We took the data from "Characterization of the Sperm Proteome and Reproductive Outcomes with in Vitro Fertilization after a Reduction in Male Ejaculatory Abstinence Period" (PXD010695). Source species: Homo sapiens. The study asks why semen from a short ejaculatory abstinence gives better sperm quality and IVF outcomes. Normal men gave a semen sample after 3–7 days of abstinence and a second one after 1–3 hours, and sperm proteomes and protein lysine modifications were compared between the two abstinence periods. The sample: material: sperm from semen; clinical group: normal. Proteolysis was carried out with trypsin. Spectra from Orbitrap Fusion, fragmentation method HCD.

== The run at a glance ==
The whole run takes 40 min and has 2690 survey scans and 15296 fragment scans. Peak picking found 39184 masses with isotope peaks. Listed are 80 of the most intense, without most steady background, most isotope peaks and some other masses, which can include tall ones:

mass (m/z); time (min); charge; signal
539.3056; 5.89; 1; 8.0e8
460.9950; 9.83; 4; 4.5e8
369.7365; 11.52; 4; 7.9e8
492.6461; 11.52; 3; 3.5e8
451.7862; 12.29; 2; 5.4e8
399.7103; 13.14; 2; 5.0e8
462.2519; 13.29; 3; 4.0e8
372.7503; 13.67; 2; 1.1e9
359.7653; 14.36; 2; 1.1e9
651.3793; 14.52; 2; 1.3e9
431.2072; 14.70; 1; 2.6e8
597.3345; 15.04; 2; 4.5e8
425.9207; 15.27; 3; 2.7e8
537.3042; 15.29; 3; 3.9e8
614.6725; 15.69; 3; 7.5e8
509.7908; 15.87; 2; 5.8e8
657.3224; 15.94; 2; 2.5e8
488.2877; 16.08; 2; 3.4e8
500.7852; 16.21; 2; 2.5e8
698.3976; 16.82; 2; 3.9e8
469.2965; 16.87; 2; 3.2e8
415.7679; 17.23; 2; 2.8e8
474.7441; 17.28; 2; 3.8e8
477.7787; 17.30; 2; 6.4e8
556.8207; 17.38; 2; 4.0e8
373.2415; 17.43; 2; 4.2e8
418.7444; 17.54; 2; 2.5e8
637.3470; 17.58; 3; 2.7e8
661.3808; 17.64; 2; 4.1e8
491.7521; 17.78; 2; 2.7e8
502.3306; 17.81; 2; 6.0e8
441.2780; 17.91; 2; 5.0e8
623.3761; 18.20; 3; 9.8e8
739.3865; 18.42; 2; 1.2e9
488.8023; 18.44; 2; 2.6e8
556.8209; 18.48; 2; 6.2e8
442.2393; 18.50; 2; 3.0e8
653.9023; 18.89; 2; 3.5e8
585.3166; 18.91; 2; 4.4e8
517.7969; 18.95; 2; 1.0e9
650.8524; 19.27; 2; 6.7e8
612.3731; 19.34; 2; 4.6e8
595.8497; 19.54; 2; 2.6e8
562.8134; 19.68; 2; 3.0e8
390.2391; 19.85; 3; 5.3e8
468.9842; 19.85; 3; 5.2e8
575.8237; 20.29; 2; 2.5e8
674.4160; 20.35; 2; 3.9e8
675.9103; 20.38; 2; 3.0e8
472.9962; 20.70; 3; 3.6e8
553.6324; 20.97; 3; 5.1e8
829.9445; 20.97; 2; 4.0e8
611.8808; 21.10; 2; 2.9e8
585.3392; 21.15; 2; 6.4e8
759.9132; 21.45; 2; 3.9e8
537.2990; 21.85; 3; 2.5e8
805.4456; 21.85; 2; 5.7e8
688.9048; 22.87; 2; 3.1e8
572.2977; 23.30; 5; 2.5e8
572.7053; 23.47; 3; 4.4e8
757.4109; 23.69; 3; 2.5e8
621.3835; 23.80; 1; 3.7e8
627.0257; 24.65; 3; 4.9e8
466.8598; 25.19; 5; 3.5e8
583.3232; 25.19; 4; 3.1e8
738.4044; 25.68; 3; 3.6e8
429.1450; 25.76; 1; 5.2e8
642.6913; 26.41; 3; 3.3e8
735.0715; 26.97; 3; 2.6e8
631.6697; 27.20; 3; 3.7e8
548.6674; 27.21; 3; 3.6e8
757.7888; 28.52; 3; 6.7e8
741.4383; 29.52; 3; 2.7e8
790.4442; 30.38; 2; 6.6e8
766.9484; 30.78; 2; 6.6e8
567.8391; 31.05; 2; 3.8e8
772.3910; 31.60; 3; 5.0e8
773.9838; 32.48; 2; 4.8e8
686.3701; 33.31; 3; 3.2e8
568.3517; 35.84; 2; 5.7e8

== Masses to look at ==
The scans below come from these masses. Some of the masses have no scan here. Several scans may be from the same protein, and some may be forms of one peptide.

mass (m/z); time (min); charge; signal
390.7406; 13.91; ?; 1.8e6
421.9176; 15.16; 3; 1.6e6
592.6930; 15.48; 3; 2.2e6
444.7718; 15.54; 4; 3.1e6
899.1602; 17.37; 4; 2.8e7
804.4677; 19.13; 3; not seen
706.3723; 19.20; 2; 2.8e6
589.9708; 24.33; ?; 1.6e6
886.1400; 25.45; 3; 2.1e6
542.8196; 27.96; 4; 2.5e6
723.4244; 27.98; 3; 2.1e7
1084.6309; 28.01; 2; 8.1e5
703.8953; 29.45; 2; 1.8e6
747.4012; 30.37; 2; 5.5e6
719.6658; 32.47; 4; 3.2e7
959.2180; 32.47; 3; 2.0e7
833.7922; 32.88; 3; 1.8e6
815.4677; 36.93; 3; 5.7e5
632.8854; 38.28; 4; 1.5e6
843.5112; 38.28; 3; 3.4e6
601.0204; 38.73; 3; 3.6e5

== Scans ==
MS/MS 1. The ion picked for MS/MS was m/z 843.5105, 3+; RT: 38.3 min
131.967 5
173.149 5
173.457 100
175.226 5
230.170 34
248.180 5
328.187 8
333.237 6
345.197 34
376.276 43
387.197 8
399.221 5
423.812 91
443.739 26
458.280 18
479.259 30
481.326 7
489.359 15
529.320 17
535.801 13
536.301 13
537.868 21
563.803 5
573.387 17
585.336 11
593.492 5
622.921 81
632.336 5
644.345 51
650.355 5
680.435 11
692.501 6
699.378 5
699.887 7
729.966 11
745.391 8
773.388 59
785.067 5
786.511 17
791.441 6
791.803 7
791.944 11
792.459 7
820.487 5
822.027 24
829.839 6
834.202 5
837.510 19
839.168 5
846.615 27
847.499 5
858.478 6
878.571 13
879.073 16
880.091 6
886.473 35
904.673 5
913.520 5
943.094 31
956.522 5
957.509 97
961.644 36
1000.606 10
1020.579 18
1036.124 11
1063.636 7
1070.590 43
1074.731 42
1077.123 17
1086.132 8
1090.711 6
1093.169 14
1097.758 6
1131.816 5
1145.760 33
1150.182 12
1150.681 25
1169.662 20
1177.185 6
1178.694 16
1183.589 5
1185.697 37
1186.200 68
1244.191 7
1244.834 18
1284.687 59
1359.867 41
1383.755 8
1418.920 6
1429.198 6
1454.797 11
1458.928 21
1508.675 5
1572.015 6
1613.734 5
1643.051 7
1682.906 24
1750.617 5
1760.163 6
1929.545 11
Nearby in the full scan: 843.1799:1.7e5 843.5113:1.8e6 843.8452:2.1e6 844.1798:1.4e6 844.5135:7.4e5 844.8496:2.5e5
Labelled peaks:
- y1 +K(tmt), 376.28
- y2 +L, 489.36
- y3 +K(tmt), 846.62
- y3(2+), 423.81
- y4 +D, 961.64
- y4(2+), 481.33
- y5 +L, 1074.73
- y5(2+), 537.87
- y6 +A, 1145.76
- y6(2+), 573.39
- y7 +V, 1244.83
- y7(2+), 622.92
- y8 +D, 1359.87
- y8(2+), 680.44
- y9 +V, 1458.93
- y9(2+), 729.97
- y10 +L, 1572.02
- y10(2+), 786.51
- y11 +A, 1643.05
- y11(2+), 822.03
- y12(2+) +L, 878.57
- y13(2+) +E, 943.09
- y14(2+) +D, 1000.61
- y15(2+) +A, 1036.12
- b1 +(tmt)-D, 345.20
- b2 +L, 458.28
- b3 +A, 529.32
- b4 +D, 644.35
- b5 +E, 773.39
- b6 +L, 886.47
- b7 +A, 957.51
- b8 +L, 1070.59
- b9 +V, 1169.66
- b10 +D, 1284.69
- b11 +V, 1383.76
- b12 +A, 1454.80
- b14 +LD, 1682.91
- b15(2+) +K(tmt), 1020.58
- b16(2+) +L, 1077.12
- a5, 745.39
- a6, 858.48
- precursor-18(3+), 837.51
- internal LVD, 328.19
- internal ALVD, 399.22
- intact tag, 230.17
- y12(2+) 13C, 879.07
Call: (tmt)-DLADELALVDVALDK(tmt)LK(tmt)
Conf.: 99%
Lower-ranked matches: n/a

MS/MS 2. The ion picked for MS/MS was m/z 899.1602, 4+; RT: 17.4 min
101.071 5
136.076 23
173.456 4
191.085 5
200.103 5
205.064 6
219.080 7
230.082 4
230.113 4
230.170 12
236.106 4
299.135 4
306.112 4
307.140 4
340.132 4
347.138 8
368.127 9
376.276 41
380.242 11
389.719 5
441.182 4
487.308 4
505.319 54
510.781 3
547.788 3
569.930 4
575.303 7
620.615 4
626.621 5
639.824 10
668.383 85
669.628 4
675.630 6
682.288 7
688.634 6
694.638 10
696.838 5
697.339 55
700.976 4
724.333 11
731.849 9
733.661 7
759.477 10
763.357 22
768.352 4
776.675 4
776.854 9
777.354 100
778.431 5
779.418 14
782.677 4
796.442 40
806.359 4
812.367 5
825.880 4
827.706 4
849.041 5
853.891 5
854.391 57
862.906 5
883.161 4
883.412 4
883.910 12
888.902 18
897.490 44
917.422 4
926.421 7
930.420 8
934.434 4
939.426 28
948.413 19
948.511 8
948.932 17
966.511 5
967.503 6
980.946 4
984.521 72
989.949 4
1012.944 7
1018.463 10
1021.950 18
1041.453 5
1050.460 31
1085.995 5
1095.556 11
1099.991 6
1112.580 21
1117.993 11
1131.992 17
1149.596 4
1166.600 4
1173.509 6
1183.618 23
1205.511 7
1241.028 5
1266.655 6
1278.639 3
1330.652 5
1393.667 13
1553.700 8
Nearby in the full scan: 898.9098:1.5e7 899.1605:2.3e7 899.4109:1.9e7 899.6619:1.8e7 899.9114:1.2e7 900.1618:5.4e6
Labelled peaks: none
Call: none found

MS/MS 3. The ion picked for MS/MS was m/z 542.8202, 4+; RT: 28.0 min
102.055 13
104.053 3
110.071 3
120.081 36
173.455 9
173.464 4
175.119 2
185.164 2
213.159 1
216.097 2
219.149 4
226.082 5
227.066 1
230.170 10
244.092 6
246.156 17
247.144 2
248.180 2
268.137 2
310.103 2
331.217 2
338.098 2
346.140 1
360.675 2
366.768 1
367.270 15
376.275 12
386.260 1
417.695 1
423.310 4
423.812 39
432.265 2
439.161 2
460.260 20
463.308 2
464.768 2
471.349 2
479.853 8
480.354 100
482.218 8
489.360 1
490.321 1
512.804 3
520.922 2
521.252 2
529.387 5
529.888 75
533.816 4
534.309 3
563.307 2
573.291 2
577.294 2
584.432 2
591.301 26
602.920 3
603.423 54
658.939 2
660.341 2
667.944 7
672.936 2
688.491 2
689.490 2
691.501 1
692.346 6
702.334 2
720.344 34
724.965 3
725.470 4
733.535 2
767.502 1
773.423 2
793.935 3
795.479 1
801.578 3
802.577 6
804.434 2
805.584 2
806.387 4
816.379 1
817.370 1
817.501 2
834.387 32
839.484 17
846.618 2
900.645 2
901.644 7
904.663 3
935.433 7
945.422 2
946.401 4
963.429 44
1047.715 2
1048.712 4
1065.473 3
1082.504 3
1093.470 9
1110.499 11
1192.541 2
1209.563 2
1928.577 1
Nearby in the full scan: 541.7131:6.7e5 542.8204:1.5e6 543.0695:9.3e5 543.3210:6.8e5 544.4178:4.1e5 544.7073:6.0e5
Labelled peaks:
- y1 +K(tmt), 376.28
- y2 +K(tmt), 733.54
- y2(2+), 367.27
- y3 +I, 846.62
- y3(2+), 423.81
- y4(2+) +L, 480.35
- y5(2+) +V, 529.89
- y6(2+) +F, 603.42
- y7(2+) +E, 667.94
- y8(2+) +N, 724.97
- b1 +(tmt)-T, 331.22
- b2 +E, 460.26
- b3 +M, 591.30
- b4 +E, 720.34
- b5 +N, 834.39
- b6 +E, 963.43
- b7 +F, 1110.50
- b8 +V, 1209.56
- y7-18(2+), 658.94
- b3-18, 573.29
- b4-18, 702.33
- b5-18, 816.38
- b6-18, 945.42
- b6-17, 946.40
- b7-17, 1093.47
- b8-17, 1192.54
- a2, 432.27
- a3, 563.31
- a4, 692.35
- a5, 806.39
- a6, 935.43
- a7, 1082.50
- internal VL-28, 185.16
- internal VL, 213.16
- internal EN-28, 216.10
- internal FV-28, 219.15
- internal EN-18, 226.08
- internal EN, 244.09
- internal FV, 247.14
- internal IK(tmt), 471.35
- internal LIK(tmt), 584.43
- Imm-E, 102.06
- Imm-M, 104.05
- Imm-F, 120.08
- intact tag, 230.17
- y8(2+) 13C, 725.47
Call: (tmt)-TEMENEFVLIK(tmt)K(tmt)
Conf.: 99%
Lower-ranked matches: n/a

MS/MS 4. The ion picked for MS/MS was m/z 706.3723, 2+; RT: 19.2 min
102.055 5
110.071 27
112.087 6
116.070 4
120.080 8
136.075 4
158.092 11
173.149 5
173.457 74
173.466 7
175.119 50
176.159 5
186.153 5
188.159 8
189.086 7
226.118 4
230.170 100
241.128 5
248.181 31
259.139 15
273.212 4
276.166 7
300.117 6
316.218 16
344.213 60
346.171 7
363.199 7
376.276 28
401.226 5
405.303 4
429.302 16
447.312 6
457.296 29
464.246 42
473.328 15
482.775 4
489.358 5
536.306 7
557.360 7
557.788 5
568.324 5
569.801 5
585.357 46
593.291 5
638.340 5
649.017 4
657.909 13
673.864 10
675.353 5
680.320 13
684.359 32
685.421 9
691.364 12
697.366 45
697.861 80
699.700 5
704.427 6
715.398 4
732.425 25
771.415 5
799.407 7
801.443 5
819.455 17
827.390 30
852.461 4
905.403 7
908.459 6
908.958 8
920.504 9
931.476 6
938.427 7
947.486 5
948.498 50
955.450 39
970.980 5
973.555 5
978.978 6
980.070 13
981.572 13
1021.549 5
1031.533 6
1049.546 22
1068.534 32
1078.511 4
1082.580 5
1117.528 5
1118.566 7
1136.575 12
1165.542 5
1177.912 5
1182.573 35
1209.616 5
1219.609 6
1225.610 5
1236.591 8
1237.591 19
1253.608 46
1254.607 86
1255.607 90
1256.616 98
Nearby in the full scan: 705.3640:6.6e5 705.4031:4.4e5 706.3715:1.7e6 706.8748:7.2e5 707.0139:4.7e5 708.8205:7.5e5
Labelled peaks:
- y1 +R, 175.12
- y2 +T, 276.17
- y3 +S, 363.20
- y4 +T, 464.25
- y5 +E, 593.29
- y6 +S, 680.32
- y7 +F, 827.39
- y8 +Q, 955.45
- y9 +L, 1068.53
- b1 +(tmt)-N, 344.21
- b2 +L, 457.30
- b3 +Q, 585.36
- b4 +F, 732.43
- b5 +S, 819.46
- b6 +E, 948.50
- b7 +T, 1049.55
- b8 +S, 1136.58
- y1-17, 158.09
- y2-17, 259.14
- y3-17, 346.17
- y8-17, 938.43
- b3-17, 568.32
- b4-17, 715.40
- b5-18, 801.44
- b6-17, 931.48
- b7-18, 1031.53
- b8-18, 1118.57
- b9-18, 1219.61
- a1, 316.22
- a2, 429.30
- a3, 557.36
- a4, 704.43
- a6, 920.50
- a7, 1021.55
- precursor-18(2+), 697.37
- precursor-17(2+), 697.86
- internal TS, 189.09
- Imm-E, 102.06
- Imm-R-17, 112.09
- Imm-F, 120.08
- intact tag, 230.17
Call: (tmt)-NLQFSETSTR
Conf.: 99%
Lower-ranked matches: n/a

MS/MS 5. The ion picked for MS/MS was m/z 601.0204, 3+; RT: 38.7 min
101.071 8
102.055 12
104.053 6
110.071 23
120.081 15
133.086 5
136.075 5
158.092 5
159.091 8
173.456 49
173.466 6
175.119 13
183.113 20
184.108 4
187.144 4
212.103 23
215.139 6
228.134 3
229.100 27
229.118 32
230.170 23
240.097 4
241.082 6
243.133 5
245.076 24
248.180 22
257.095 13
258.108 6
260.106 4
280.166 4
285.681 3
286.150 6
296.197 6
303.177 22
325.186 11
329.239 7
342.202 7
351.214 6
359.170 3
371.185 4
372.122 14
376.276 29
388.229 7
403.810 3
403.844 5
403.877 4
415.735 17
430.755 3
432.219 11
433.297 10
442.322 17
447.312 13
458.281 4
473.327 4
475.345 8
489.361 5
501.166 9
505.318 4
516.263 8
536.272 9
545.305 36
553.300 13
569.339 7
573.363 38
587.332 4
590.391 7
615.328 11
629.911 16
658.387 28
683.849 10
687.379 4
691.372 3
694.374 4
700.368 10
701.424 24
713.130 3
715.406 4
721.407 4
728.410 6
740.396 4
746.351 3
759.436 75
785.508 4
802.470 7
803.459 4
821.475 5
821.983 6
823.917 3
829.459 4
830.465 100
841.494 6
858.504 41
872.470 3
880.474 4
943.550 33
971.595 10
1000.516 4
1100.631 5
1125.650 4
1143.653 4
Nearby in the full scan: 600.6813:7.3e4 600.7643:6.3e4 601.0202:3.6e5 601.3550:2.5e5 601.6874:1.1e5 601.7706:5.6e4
Labelled peaks:
- y1 +R, 175.12
- y2 +Q, 303.18
- y3 +E, 432.22
- y4 +I, 545.31
- y5 +L, 658.39
- y6 +T, 759.44
- y7 +V, 858.50
- y8 +L, 971.60
- y9 +E, 1100.63
- b1 +(tmt)-V, 329.24
- b2 +L, 442.32
- b3 +M, 573.36
- b4 +Q, 701.42
- b5 +E, 830.47
- b6 +L, 943.55
- b8 +VT, 1143.65
- y1-17, 158.09
- y2-17, 286.15
- b8-18, 1125.65
- a5, 802.47
- internal TL-28, 187.14
- internal TL, 215.14
- internal QE-18, 240.10
- internal EL, 243.13
- internal QE, 258.11
- internal MQ, 260.11
- internal ELV, 342.20
- Imm-Q, 101.07
- Imm-E, 102.06
- Imm-M, 104.05
- intact tag, 230.17
Call: (tmt)-VLMQELVTLIEQR
Conf.: 99%
Lower-ranked matches: n/a

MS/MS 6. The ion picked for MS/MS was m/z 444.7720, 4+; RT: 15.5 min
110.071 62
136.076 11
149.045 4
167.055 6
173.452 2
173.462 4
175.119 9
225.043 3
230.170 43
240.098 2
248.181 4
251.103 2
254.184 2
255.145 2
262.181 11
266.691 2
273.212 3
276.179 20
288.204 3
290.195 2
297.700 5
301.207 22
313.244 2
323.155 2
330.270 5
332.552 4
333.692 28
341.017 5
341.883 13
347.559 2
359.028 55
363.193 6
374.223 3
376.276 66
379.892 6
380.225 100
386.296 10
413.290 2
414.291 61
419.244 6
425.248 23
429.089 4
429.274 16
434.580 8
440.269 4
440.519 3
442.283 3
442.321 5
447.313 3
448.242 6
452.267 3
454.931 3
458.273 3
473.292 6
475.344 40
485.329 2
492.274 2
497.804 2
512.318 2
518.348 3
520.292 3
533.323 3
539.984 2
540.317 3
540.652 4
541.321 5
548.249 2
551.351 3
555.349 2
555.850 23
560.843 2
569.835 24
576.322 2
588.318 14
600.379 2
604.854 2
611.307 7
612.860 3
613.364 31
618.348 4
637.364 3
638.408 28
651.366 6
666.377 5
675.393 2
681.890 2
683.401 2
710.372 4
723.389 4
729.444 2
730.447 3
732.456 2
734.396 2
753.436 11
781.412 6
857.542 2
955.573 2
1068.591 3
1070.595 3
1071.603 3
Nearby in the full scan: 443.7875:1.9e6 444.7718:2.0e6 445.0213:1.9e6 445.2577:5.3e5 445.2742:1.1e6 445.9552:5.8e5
Labelled peaks:
- y1 +K(tmt), 376.28
- y2 +V, 475.34
- y3 +Y, 638.41
- y4 +D, 753.44
- y5(2+) +K(tmt), 555.85
- y6(2+) +D, 613.36
- y7(2+) +H, 681.89
- y7(3+), 454.93
- b1 +(tmt)-A, 301.21
- b2 +I, 414.29
- b3 +H, 551.35
- b3(2+), 276.18
- b4 +D, 666.38
- b4(2+), 333.69
- b5(2+) +K(tmt), 512.32
- b5(3+), 341.88
- b6(2+) +D, 569.84
- b6(3+), 380.23
- b7(2+) +Y, 651.37
- b7(3+), 434.58
- y6-17(2+), 604.85
- a1, 273.21
- a2, 386.30
- precursor-18(4+), 440.27
- precursor-17(4+), 440.52
- internal DK(tmt), 473.29
- internal DK(tmt)D, 588.32
- Imm-H, 110.07
- Imm-Y, 136.08
- intact tag, 230.17
Call: (tmt)-AIHDK(tmt)DYVK(tmt)
Conf.: 99%
Lower-ranked matches: n/a

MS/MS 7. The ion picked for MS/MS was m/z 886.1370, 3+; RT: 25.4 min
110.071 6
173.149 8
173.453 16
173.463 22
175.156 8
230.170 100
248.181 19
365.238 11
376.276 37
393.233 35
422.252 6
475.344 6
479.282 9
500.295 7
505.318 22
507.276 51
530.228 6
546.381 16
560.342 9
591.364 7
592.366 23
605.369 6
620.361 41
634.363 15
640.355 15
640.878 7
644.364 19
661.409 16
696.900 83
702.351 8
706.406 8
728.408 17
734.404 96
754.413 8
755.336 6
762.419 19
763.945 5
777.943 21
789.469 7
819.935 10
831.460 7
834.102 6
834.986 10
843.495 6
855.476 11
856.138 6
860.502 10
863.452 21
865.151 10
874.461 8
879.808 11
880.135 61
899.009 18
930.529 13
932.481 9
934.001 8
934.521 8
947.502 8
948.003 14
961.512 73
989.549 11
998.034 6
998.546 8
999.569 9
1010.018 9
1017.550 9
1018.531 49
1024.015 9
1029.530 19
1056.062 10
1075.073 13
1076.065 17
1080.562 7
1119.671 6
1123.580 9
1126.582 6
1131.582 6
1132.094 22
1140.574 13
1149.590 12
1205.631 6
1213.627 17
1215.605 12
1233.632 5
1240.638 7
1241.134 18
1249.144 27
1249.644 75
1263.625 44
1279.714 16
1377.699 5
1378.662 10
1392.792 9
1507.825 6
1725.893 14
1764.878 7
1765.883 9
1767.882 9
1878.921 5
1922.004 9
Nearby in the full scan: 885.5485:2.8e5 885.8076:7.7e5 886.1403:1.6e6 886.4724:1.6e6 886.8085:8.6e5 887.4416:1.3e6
Labelled peaks:
- y1 +K(tmt), 376.28
- y2 +E, 505.32
- y3 +E, 634.36
- y4 +Q, 762.42
- y5 +K(tmt), 1119.67
- y5(2+), 560.34
- y6 +C(cam), 1279.71
- y6(2+), 640.36
- y7 +I, 1392.79
- y7(2+), 696.90
- y8 +D, 1507.83
- y8(2+), 754.41
- y9(2+) +M, 819.94
- y10 +S, 1725.89
- y10(2+), 863.45
- y12 +PV, 1922.00
- y12(2+), 961.51
- y13(2+) +N, 1018.53
- y14(2+) +I, 1075.07
- y15(2+) +N, 1132.09
- b1 +(tmt)-Y, 393.23
- b2 +N, 507.28
- b3 +I, 620.36
- b4 +N, 734.40
- b5 +P, 831.46
- b6 +V, 930.53
- b7 +S, 1017.55
- b9 +MD, 1263.63
- b12(2+) +IC(cam)K(tmt), 947.50
- b15(2+) +QEE, 1140.57
- y13-17(2+), 1010.02
- y15-17(2+), 1123.58
- a1, 365.24
- a2, 479.28
- a3, 592.37
- a4, 706.41
- precursor-18(3+), 879.81
- precursor-17(3+), 880.14
- internal PVSMD, 530.23
- intact tag, 230.17
- b12(2+) 13C, 948.00
Call: (tmt)-YNINPVSMDIC(cam)K(tmt)QEEK(tmt) selected as M+1
Conf.: 99%
Lower-ranked matches: n/a

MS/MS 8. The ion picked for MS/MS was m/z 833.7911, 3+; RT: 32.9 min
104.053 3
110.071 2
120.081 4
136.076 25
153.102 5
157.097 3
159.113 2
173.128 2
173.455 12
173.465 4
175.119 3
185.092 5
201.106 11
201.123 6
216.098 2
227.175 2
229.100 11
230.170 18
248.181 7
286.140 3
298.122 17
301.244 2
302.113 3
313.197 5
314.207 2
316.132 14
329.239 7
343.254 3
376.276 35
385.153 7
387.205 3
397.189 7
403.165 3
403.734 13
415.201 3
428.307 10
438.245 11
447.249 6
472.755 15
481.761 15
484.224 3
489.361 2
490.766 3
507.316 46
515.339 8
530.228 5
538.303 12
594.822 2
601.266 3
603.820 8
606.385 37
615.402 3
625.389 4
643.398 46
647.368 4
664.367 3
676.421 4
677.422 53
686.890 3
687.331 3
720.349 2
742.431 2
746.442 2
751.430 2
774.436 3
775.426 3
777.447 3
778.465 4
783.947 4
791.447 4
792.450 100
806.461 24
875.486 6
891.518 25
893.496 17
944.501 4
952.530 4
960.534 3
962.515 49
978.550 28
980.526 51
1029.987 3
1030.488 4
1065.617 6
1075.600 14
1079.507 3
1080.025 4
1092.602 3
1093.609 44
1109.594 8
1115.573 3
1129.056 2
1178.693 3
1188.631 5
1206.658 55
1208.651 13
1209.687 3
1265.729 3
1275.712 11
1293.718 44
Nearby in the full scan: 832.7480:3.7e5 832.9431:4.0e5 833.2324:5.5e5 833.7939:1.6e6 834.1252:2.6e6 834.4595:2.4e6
Labelled peaks:
- y1 +K(tmt), 376.28
- y2 +M, 507.32
- y3 +V, 606.39
- y4 +A, 677.42
- y5 +N(deam), 792.45
- y6 +V, 891.52
- y7 +S, 978.55
- y8 +M, 1109.59
- y9(2+) +P, 603.82
- b1 +(tmt)-V, 329.24
- b2 +V, 428.31
- b3 +S, 515.34
- b4 +Q, 643.40
- b5 +Y, 806.46
- b6 +S, 893.50
- b7 +S, 980.53
- b8 +L, 1093.61
- b10 +LS, 1293.72
- y5-17, 775.43
- y7-18, 960.53
- y9-18, 1188.63
- y9-18(2+), 594.82
- b4-18, 625.39
- b6-18, 875.49
- b7-18, 962.52
- b8-18, 1075.60
- b10-18, 1275.71
- a1, 301.24
- a4, 615.40
- a5, 778.47
- a7, 952.53
- a8, 1065.62
- a10, 1265.73
- internal SP-28, 157.10
- internal SL-28, 173.13
- internal SP, 185.09
- internal PM-28, 201.11
- internal SL, 201.12
- internal SQ, 216.10
- internal LL, 227.18
- internal PM, 229.10
- internal VN(deam)A, 286.14
- internal SPM-18, 298.12
- internal SLL, 314.21
- internal SPM, 316.13
- internal SPMS, 403.17
- internal PMSV, 415.20
- internal PMSVN(deam), 530.23
- internal PMSVN(deam)A, 601.27
- Imm-M, 104.05
- Imm-Y, 136.08
- intact tag, 230.17
Call: (tmt)-VVSQYSSLLSPMSVN(deam)AVMK(tmt)
Conf.: 99%
Lower-ranked matches: n/a

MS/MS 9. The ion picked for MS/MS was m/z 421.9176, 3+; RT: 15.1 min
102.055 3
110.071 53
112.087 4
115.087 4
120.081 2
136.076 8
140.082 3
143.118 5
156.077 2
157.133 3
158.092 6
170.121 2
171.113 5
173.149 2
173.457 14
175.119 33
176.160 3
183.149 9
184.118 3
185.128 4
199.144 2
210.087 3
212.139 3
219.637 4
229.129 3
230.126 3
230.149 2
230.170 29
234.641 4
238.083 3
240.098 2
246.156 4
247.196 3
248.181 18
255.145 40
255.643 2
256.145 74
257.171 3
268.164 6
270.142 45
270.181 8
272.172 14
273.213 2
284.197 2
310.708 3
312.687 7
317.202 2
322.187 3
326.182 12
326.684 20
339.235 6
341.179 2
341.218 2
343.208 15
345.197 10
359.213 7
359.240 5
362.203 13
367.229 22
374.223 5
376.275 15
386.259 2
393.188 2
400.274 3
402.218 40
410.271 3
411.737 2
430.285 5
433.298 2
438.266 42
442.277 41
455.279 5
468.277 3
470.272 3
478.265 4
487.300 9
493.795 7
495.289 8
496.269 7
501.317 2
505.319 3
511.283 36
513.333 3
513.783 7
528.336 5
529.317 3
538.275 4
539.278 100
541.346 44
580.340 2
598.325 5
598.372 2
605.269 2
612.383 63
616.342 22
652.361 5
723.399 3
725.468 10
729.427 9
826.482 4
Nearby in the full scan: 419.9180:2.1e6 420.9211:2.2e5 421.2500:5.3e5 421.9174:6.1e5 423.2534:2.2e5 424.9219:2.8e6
Labelled peaks:
- y1 +R, 175.12
- y2 +A, 246.16
- y3 +L, 359.24
- y4 +Q, 487.30
- y5 +E, 616.34
- y6 +I, 729.43
- y7 +P, 826.48
- b1 +(tmt)-H, 367.23
- b1(2+), 184.12
- b2 +A, 438.27
- b2(2+), 219.64
- b3(2+) +P, 268.16
- y1-17, 158.09
- y2-17, 229.13
- y4-17, 470.27
- y5-18, 598.33
- a1, 339.24
- a2, 410.27
- Imm-E, 102.06
- Imm-H, 110.07
- Imm-R-17, 112.09
- intact tag, 230.17
Call: (tmt)-HAPIEQLAR
Conf.: 99%
Lower-ranked matches: n/a

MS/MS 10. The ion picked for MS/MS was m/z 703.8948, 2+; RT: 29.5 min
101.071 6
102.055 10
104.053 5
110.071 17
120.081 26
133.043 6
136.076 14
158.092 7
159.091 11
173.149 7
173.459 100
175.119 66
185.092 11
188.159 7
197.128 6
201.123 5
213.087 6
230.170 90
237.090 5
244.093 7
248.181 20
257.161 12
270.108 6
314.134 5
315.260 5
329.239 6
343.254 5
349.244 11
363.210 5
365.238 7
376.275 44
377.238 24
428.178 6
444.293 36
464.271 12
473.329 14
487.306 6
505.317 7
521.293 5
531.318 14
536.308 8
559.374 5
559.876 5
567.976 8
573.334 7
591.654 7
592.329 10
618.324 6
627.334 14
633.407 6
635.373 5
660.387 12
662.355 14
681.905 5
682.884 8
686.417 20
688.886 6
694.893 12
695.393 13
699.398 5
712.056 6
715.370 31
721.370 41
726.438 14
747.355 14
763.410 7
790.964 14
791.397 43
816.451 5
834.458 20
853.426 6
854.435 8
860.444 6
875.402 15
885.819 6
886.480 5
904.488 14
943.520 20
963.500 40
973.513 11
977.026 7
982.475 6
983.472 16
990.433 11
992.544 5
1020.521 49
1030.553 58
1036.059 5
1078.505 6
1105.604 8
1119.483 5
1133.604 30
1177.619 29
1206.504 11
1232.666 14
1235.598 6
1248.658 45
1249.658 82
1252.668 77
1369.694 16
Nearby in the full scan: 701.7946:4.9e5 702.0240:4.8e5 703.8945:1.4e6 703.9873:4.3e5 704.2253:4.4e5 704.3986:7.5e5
Labelled peaks:
- y1 +R, 175.12
- y4 +GLV, 444.29
- y5 +E, 573.33
- y6 +L, 686.42
- y9 +GAE, 943.52
- y10 +S, 1030.55
- b1 +(tmt)-F, 377.24
- b2 +S, 464.27
- b3 +G, 521.29
- b4 +A, 592.33
- b5 +E, 721.37
- b6 +L, 834.46
- b7 +E, 963.50
- b8 +G, 1020.52
- b9 +L, 1133.60
- b10 +V, 1232.67
- y1-17, 158.09
- y2-17, 257.16
- b6-18, 816.45
- a1, 349.24
- a9, 1105.60
- precursor-18(2+), 694.89
- Imm-E, 102.06
- Imm-F, 120.08
- intact tag, 230.17
- precursor-18(2+) 13C, 695.39
Call: (tmt)-FSGAELEGLVR
Conf.: 99%
Lower-ranked matches: n/a

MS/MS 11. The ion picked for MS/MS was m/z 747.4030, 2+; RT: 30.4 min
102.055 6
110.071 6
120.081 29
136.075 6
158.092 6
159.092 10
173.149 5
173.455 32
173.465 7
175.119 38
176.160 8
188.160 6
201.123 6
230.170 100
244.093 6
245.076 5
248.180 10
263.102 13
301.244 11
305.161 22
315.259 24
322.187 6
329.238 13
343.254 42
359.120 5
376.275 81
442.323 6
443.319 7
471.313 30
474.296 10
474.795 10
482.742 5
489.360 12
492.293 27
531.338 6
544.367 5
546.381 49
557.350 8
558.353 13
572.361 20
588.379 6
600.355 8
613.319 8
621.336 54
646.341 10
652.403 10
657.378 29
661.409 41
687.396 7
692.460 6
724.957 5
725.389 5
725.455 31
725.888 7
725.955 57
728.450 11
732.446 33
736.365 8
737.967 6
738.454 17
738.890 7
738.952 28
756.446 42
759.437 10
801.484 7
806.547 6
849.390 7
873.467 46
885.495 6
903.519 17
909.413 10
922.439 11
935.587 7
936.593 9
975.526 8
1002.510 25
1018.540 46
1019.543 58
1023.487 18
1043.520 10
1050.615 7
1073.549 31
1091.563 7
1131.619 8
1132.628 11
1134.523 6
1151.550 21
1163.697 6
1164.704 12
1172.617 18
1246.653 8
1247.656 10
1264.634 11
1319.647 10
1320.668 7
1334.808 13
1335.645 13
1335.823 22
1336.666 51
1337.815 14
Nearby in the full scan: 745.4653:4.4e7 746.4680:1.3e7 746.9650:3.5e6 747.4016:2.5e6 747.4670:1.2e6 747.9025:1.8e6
Labelled peaks:
- y1 +R, 175.12
- y2 +F, 322.19
- y4 +AV, 492.29
- y5 +E, 621.34
- y6 +D, 736.37
- y7 +W, 922.44
- y8 +T, 1023.49
- y9 +Q, 1151.55
- b1 +(tmt)-L, 343.25
- b2 +Q, 471.31
- b3 +T, 572.36
- b5 +WD, 873.47
- b6 +E, 1002.51
- b7 +A, 1073.55
- b8 +V, 1172.62
- y1-17, 158.09
- y2-17, 305.16
- y9-17, 1134.52
- a1, 315.26
- a2, 443.32
- a3, 544.37
- precursor-17(2+), 738.89
- Imm-E, 102.06
- Imm-F, 120.08
- Imm-W, 159.09
- intact tag, 230.17
Call: (tmt)-LQTWDEAVFR
Conf.: 99%
Lower-ranked matches: n/a

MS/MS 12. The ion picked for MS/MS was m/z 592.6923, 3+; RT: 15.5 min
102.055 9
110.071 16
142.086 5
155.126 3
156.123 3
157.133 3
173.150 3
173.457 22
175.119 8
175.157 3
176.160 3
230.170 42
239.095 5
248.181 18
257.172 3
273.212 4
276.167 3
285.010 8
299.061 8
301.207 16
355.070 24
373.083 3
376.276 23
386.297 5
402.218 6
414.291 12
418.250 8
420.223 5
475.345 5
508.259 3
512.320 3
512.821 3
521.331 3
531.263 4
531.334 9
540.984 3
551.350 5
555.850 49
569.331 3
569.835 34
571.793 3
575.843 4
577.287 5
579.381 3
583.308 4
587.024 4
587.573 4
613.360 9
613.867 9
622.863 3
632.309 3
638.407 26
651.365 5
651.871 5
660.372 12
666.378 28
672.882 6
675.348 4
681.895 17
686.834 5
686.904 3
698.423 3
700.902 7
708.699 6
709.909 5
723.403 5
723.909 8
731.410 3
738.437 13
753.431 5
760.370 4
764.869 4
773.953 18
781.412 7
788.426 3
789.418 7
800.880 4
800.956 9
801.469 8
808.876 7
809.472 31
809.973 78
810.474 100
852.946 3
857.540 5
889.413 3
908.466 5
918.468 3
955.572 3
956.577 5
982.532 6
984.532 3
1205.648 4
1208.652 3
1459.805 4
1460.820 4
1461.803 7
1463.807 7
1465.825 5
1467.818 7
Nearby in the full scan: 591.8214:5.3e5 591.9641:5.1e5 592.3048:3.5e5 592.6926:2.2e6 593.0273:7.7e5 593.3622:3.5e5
The same neutral mass as scan 6, at another charge and at about the same time. The peaks in common include scan 6's b7(2+), y1, y2, y3, y4, y5(2+), y6(2+) and y7(2+).
Labelled peaks:
- y1 +K(tmt), 376.28
- y2 +V, 475.35
- y3 +Y, 638.41
- y4 +D, 753.43
- y5(2+) +K(tmt), 555.85
- y6(2+) +D, 613.36
- y7(2+) +H, 681.90
- y8(2+) +I, 738.44
- b1 +(tmt)-A, 301.21
- b2 +I, 414.29
- b3 +H, 551.35
- b4 +D, 666.38
- b5(2+) +K(tmt), 512.32
- b6(2+) +D, 569.84
- b7(2+) +Y, 651.37
- b8(2+) +V, 700.90
- y7-18(2+), 672.88
- a1, 273.21
- a2, 386.30
- Imm-H, 110.07
- intact tag, 230.17
- b5(2+) 13C, 512.82
- y6(2+) 13C, 613.87
- b7(2+) 13C, 651.87
Call: (tmt)-AIHDK(tmt)DYVK(tmt)
Conf.: 99%
Lower-ranked matches: n/a

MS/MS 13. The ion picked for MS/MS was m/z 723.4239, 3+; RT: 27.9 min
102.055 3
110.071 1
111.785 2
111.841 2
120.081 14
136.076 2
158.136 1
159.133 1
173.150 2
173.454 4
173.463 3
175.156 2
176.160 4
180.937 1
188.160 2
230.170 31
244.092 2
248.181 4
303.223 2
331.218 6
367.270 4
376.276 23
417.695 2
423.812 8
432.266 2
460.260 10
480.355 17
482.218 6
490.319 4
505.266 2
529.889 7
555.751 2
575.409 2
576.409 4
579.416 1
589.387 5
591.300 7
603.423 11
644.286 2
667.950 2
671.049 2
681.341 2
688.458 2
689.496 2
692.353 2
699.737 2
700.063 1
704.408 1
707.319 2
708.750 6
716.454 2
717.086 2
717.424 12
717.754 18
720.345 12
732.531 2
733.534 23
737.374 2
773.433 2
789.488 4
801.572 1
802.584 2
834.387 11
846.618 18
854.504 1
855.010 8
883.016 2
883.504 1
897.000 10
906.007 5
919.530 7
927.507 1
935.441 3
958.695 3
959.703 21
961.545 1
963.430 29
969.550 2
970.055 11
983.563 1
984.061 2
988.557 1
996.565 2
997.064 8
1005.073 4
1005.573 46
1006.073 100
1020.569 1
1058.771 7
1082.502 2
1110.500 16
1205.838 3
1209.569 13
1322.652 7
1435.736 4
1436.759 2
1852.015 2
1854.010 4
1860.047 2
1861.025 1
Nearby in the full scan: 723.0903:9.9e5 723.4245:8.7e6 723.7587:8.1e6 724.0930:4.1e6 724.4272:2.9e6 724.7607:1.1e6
The same neutral mass as scan 3, at another charge and at about the same time. Recurring here: scan 3's y2, y2(2+), y3, y3(2+), y4(2+), y5(2+), y6(2+) and y7(2+).
Labelled peaks:
- y1 +K(tmt), 376.28
- y2 +K(tmt), 733.53
- y2(2+), 367.27
- y3 +I, 846.62
- y3(2+), 423.81
- y4 +L, 959.70
- y4(2+), 480.36
- y5 +V, 1058.77
- y5(2+), 529.89
- y6 +F, 1205.84
- y6(2+), 603.42
- y7(2+) +E, 667.95
- y9(2+) +EN, 789.49
- y10(2+) +M, 855.01
- y11(2+) +E, 919.53
- b1 +(tmt)-T, 331.22
- b2 +E, 460.26
- b3 +M, 591.30
- b4 +E, 720.35
- b5 +N, 834.39
- b6 +E, 963.43
- b7 +F, 1110.50
- b8 +V, 1209.57
- b9 +L, 1322.65
- b10 +I, 1435.74
- b11(2+) +K(tmt), 897.00
- y8-17(2+), 716.45
- a1, 303.22
- a2, 432.27
- a4, 692.35
- a6, 935.44
- a7, 1082.50
- precursor-18(3+), 717.42
- precursor-17(3+), 717.75
- internal EN, 244.09
- Imm-E, 102.06
- Imm-F, 120.08
- intact tag, 230.17
Call: (tmt)-TEMENEFVLIK(tmt)K(tmt)
Conf.: 99%
Lower-ranked matches: n/a

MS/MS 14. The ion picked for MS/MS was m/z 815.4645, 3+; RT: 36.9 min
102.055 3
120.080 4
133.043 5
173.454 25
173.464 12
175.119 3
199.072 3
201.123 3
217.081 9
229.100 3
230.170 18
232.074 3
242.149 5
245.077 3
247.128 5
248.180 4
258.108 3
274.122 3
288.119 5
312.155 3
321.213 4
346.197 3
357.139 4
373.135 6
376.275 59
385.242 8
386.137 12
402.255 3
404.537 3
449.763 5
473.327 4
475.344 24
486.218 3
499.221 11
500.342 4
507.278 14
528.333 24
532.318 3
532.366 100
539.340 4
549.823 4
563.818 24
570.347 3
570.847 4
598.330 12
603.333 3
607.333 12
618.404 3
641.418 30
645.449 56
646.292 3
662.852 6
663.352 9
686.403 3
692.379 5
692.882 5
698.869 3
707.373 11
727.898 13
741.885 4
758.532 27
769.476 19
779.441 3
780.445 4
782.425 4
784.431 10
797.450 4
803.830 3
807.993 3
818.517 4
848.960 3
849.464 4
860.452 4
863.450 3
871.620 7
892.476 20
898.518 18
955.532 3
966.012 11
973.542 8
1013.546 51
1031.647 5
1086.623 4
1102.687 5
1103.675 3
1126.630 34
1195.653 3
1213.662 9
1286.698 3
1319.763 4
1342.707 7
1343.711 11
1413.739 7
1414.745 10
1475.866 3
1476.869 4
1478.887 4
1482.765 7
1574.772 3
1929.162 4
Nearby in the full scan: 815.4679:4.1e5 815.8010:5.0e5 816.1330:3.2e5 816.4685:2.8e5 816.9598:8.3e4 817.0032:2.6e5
Labelled peaks:
- y1 +K(tmt), 376.28
- y2 +V, 475.34
- y3 +G, 532.37
- y4 +L, 645.45
- y5 +I, 758.53
- y6 +L, 871.62
- y7 +C(cam), 1031.65
- y8 +A, 1102.69
- b4, 528.33
- b5 +L, 641.42
- b6 +Q, 769.48
- b7 +E, 898.52
- b8 +D, 1013.55
- b9 +I, 1126.63
- b10 +S, 1213.66
- b11 +E, 1342.71
- b12 +A, 1413.74
- b10-18, 1195.65
- a4, 500.34
- internal SE-18, 199.07
- internal IS, 201.12
- internal SE, 217.08
- internal AC(cam), 232.07
- internal LQ, 242.15
- internal ED, 245.08
- internal QE, 258.11
- internal C(cam)L, 274.12
- internal SEA, 288.12
- internal QED, 373.14
- internal LQED, 486.22
- Imm-E, 102.06
- Imm-C(cam), 133.04
- intact tag, 230.17
- b11 13C, 1343.71
- b12 13C, 1414.75
Call: (tmt)-AGGILQEDISEAC(cam)LILGVK(tmt)
Conf.: 99%
Lower-ranked matches: n/a

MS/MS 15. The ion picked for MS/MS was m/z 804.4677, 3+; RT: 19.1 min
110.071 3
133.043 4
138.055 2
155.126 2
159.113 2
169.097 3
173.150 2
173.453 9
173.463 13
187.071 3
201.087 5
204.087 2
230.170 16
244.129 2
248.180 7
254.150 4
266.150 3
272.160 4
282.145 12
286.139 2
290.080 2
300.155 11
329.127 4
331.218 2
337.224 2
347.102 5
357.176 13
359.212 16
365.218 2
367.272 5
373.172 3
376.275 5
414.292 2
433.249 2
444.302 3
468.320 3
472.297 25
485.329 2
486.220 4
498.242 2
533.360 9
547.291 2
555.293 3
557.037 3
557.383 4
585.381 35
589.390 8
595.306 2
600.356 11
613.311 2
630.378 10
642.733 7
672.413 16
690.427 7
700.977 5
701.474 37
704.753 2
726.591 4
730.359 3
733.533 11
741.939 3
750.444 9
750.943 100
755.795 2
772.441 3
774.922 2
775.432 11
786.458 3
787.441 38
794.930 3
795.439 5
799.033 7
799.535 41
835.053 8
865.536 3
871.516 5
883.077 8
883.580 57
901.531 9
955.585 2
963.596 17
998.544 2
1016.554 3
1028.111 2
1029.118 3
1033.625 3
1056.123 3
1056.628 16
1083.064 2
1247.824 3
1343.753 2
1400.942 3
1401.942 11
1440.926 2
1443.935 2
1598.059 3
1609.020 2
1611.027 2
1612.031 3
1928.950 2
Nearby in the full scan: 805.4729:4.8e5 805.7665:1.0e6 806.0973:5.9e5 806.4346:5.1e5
Labelled peaks:
- y1 +K(tmt), 376.28
- y2 +K(tmt), 733.53
- y2(2+), 367.27
- y6, 1401.94
- y6(2+), 701.47
- y8 +PV, 1598.06
- y8(2+), 799.54
- y9(2+) +A, 835.05
- y10(2+) +P, 883.58
- y11(2+) +C(cam), 963.60
- y12(2+) +E, 1028.11
- y13(2+) +G, 1056.63
- y13(3+), 704.75
- b2 +(ac)-AS, 201.09
- b3 +V, 300.16
- b4 +G, 357.18
- b5 +E, 486.22
- b3-18, 282.15
- a3, 272.16
- internal SVG, 244.13
- internal PAP, 266.15
- internal VGE, 286.14
- internal C(cam)PA, 329.13
- internal GEC(cam), 347.10
- internal PAPV, 365.22
- internal SVGE, 373.17
- internal PVPVK(tmt)D, 865.54
- Imm-C(cam), 133.04
- intact tag, 230.17
Call: (ac)-ASVGEC(cam)PAPVPVK(tmt)DK(tmt)K(tmt)
Conf.: 99%
Lower-ranked matches: n/a

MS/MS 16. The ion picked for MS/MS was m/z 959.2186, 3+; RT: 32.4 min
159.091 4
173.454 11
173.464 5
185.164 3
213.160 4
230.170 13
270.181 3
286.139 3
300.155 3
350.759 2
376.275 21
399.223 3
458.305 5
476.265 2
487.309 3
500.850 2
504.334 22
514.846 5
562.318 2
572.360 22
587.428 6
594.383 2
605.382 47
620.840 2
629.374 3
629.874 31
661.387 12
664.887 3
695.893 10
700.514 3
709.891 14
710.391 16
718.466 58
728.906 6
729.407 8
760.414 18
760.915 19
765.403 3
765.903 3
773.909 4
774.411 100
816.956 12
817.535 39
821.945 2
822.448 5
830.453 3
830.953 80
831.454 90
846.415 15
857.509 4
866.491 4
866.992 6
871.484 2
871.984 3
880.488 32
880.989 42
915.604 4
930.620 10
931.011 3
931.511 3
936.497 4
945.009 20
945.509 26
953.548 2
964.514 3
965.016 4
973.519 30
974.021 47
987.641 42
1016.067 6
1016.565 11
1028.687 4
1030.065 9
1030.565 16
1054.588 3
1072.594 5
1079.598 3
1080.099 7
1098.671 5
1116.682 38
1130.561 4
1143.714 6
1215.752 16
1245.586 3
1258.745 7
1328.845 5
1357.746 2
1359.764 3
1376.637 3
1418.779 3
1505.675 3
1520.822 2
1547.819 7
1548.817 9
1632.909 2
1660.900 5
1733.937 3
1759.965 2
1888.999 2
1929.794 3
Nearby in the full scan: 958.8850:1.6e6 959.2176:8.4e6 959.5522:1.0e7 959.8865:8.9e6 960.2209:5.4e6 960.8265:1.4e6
Labelled peaks:
- y1 +K(tmt), 376.28
- y2 +Q, 504.33
- y3 +T, 605.38
- y4 +L, 718.47
- y5 +V, 817.54
- y6 +L, 930.62
- y7 +G, 987.64
- y8 +E, 1116.68
- y9 +V, 1215.75
- y10 +L, 1328.85
- b1 +(tmt)-K(tmt), 587.43
- b2 +L, 700.51
- b2(2+), 350.76
- b5 +GGT, 915.60
- b5(2+), 458.31
- b6 +I, 1028.69
- b6(2+), 514.85
- b7 +D, 1143.71
- b7(2+), 572.36
- b8 +D, 1258.75
- b8(2+), 629.87
- b9 +C(cam), 1418.78
- b9(2+), 709.89
- b10 +E, 1547.82
- b10(2+), 774.41
- b11 +L, 1660.90
- b11(2+), 830.95
- b12 +V, 1759.97
- b12(2+), 880.49
- b13 +E, 1889.00
- b13(2+), 945.01
- b14(2+) +G, 973.52
- b15(2+) +L, 1030.07
- b16(2+) +V, 1079.60
- y2-17, 487.31
- y8-18, 1098.67
- b10-18(2+), 765.40
- b10-17(2+), 765.90
- b11-18(2+), 821.95
- b12-18(2+), 871.48
- b13-17(2+), 936.50
- b14-18(2+), 964.51
- a11, 1632.91
- precursor-17(3+), 953.55
- internal LV-28, 185.16
- internal LV, 213.16
- internal GLV, 270.18
- internal VEG, 286.14
- internal EGL, 300.16
- internal LVEG, 399.22
- intact tag, 230.17
- b9(2+) 13C, 710.39
- b11(2+) 13C, 831.45
- b12-18(2+) 13C, 871.98
- b12(2+) 13C, 880.99
- b13(2+) 13C, 945.51
- b14-18(2+) 13C, 965.02
- b14(2+) 13C, 974.02
- b15(2+) 13C, 1030.57
- b16(2+) 13C, 1080.10
- b10 13C, 1548.82
Call: (tmt)-K(tmt)LGGTIDDC(cam)ELVEGLVLTQK(tmt)
Conf.: 99%
Lower-ranked matches: n/a

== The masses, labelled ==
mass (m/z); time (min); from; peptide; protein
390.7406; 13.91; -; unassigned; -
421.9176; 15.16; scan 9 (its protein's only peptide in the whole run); (tmt)-HAPIEQLAR; NUMB (rests on one peptide)
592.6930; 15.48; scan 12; (tmt)-AIHDK(tmt)DYVK(tmt); AASS
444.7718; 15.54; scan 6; (tmt)-AIHDK(tmt)DYVK(tmt); AASS
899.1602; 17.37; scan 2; unassigned; -
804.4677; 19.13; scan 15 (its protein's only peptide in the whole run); (ac)-ASVGEC(cam)PAPVPVK(tmt)DK(tmt)K(tmt); ATP5MF (rests on one peptide)
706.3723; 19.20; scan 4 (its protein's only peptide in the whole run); (tmt)-NLQFSETSTR; LRRD1 (rests on one peptide)
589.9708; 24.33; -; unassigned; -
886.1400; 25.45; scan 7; (tmt)-YNINPVSMDIC(cam)K(tmt)QEEK(tmt) selected as M+1; AASS
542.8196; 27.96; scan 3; (tmt)-TEMENEFVLIK(tmt)K(tmt); KRT8 (or a close relative)
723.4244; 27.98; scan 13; (tmt)-TEMENEFVLIK(tmt)K(tmt); KRT8 (or a close relative)
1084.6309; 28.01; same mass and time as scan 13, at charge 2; (tmt)-TEMENEFVLIK(tmt)K(tmt); KRT8 (or a close relative)
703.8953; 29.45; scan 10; (tmt)-FSGAELEGLVR; NSF
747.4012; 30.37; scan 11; (tmt)-LQTWDEAVFR; RIGI
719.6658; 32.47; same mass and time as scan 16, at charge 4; (tmt)-K(tmt)LGGTIDDC(cam)ELVEGLVLTQK(tmt); CCT4
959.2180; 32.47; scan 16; (tmt)-K(tmt)LGGTIDDC(cam)ELVEGLVLTQK(tmt); CCT4
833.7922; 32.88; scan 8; (tmt)-VVSQYSSLLSPMSVN(deam)AVMK(tmt); CCT4
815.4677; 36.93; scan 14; (tmt)-AGGILQEDISEAC(cam)LILGVK(tmt); AASS
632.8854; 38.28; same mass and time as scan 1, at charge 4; (tmt)-DLADELALVDVALDK(tmt)LK(tmt); LDHC
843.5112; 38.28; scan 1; (tmt)-DLADELALVDVALDK(tmt)LK(tmt); LDHC
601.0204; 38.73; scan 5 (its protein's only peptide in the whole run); (tmt)-VLMQELVTLIEQR; MICALL1 (rests on one peptide)

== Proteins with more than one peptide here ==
- Scans 6, 7, 12 and 14: 3 peptides of Alpha-aminoadipic semialdehyde synthase, mitochondrial (AASS, Q9UDR5). These scans cover residues 66-93 and 524-539 of its 926 residues.
- Scans 8 and 16: 2 peptides of T-complex protein 1 subunit delta (CCT4, P50991). These scans cover residues 175-193 and 213-232 of its 539 residues.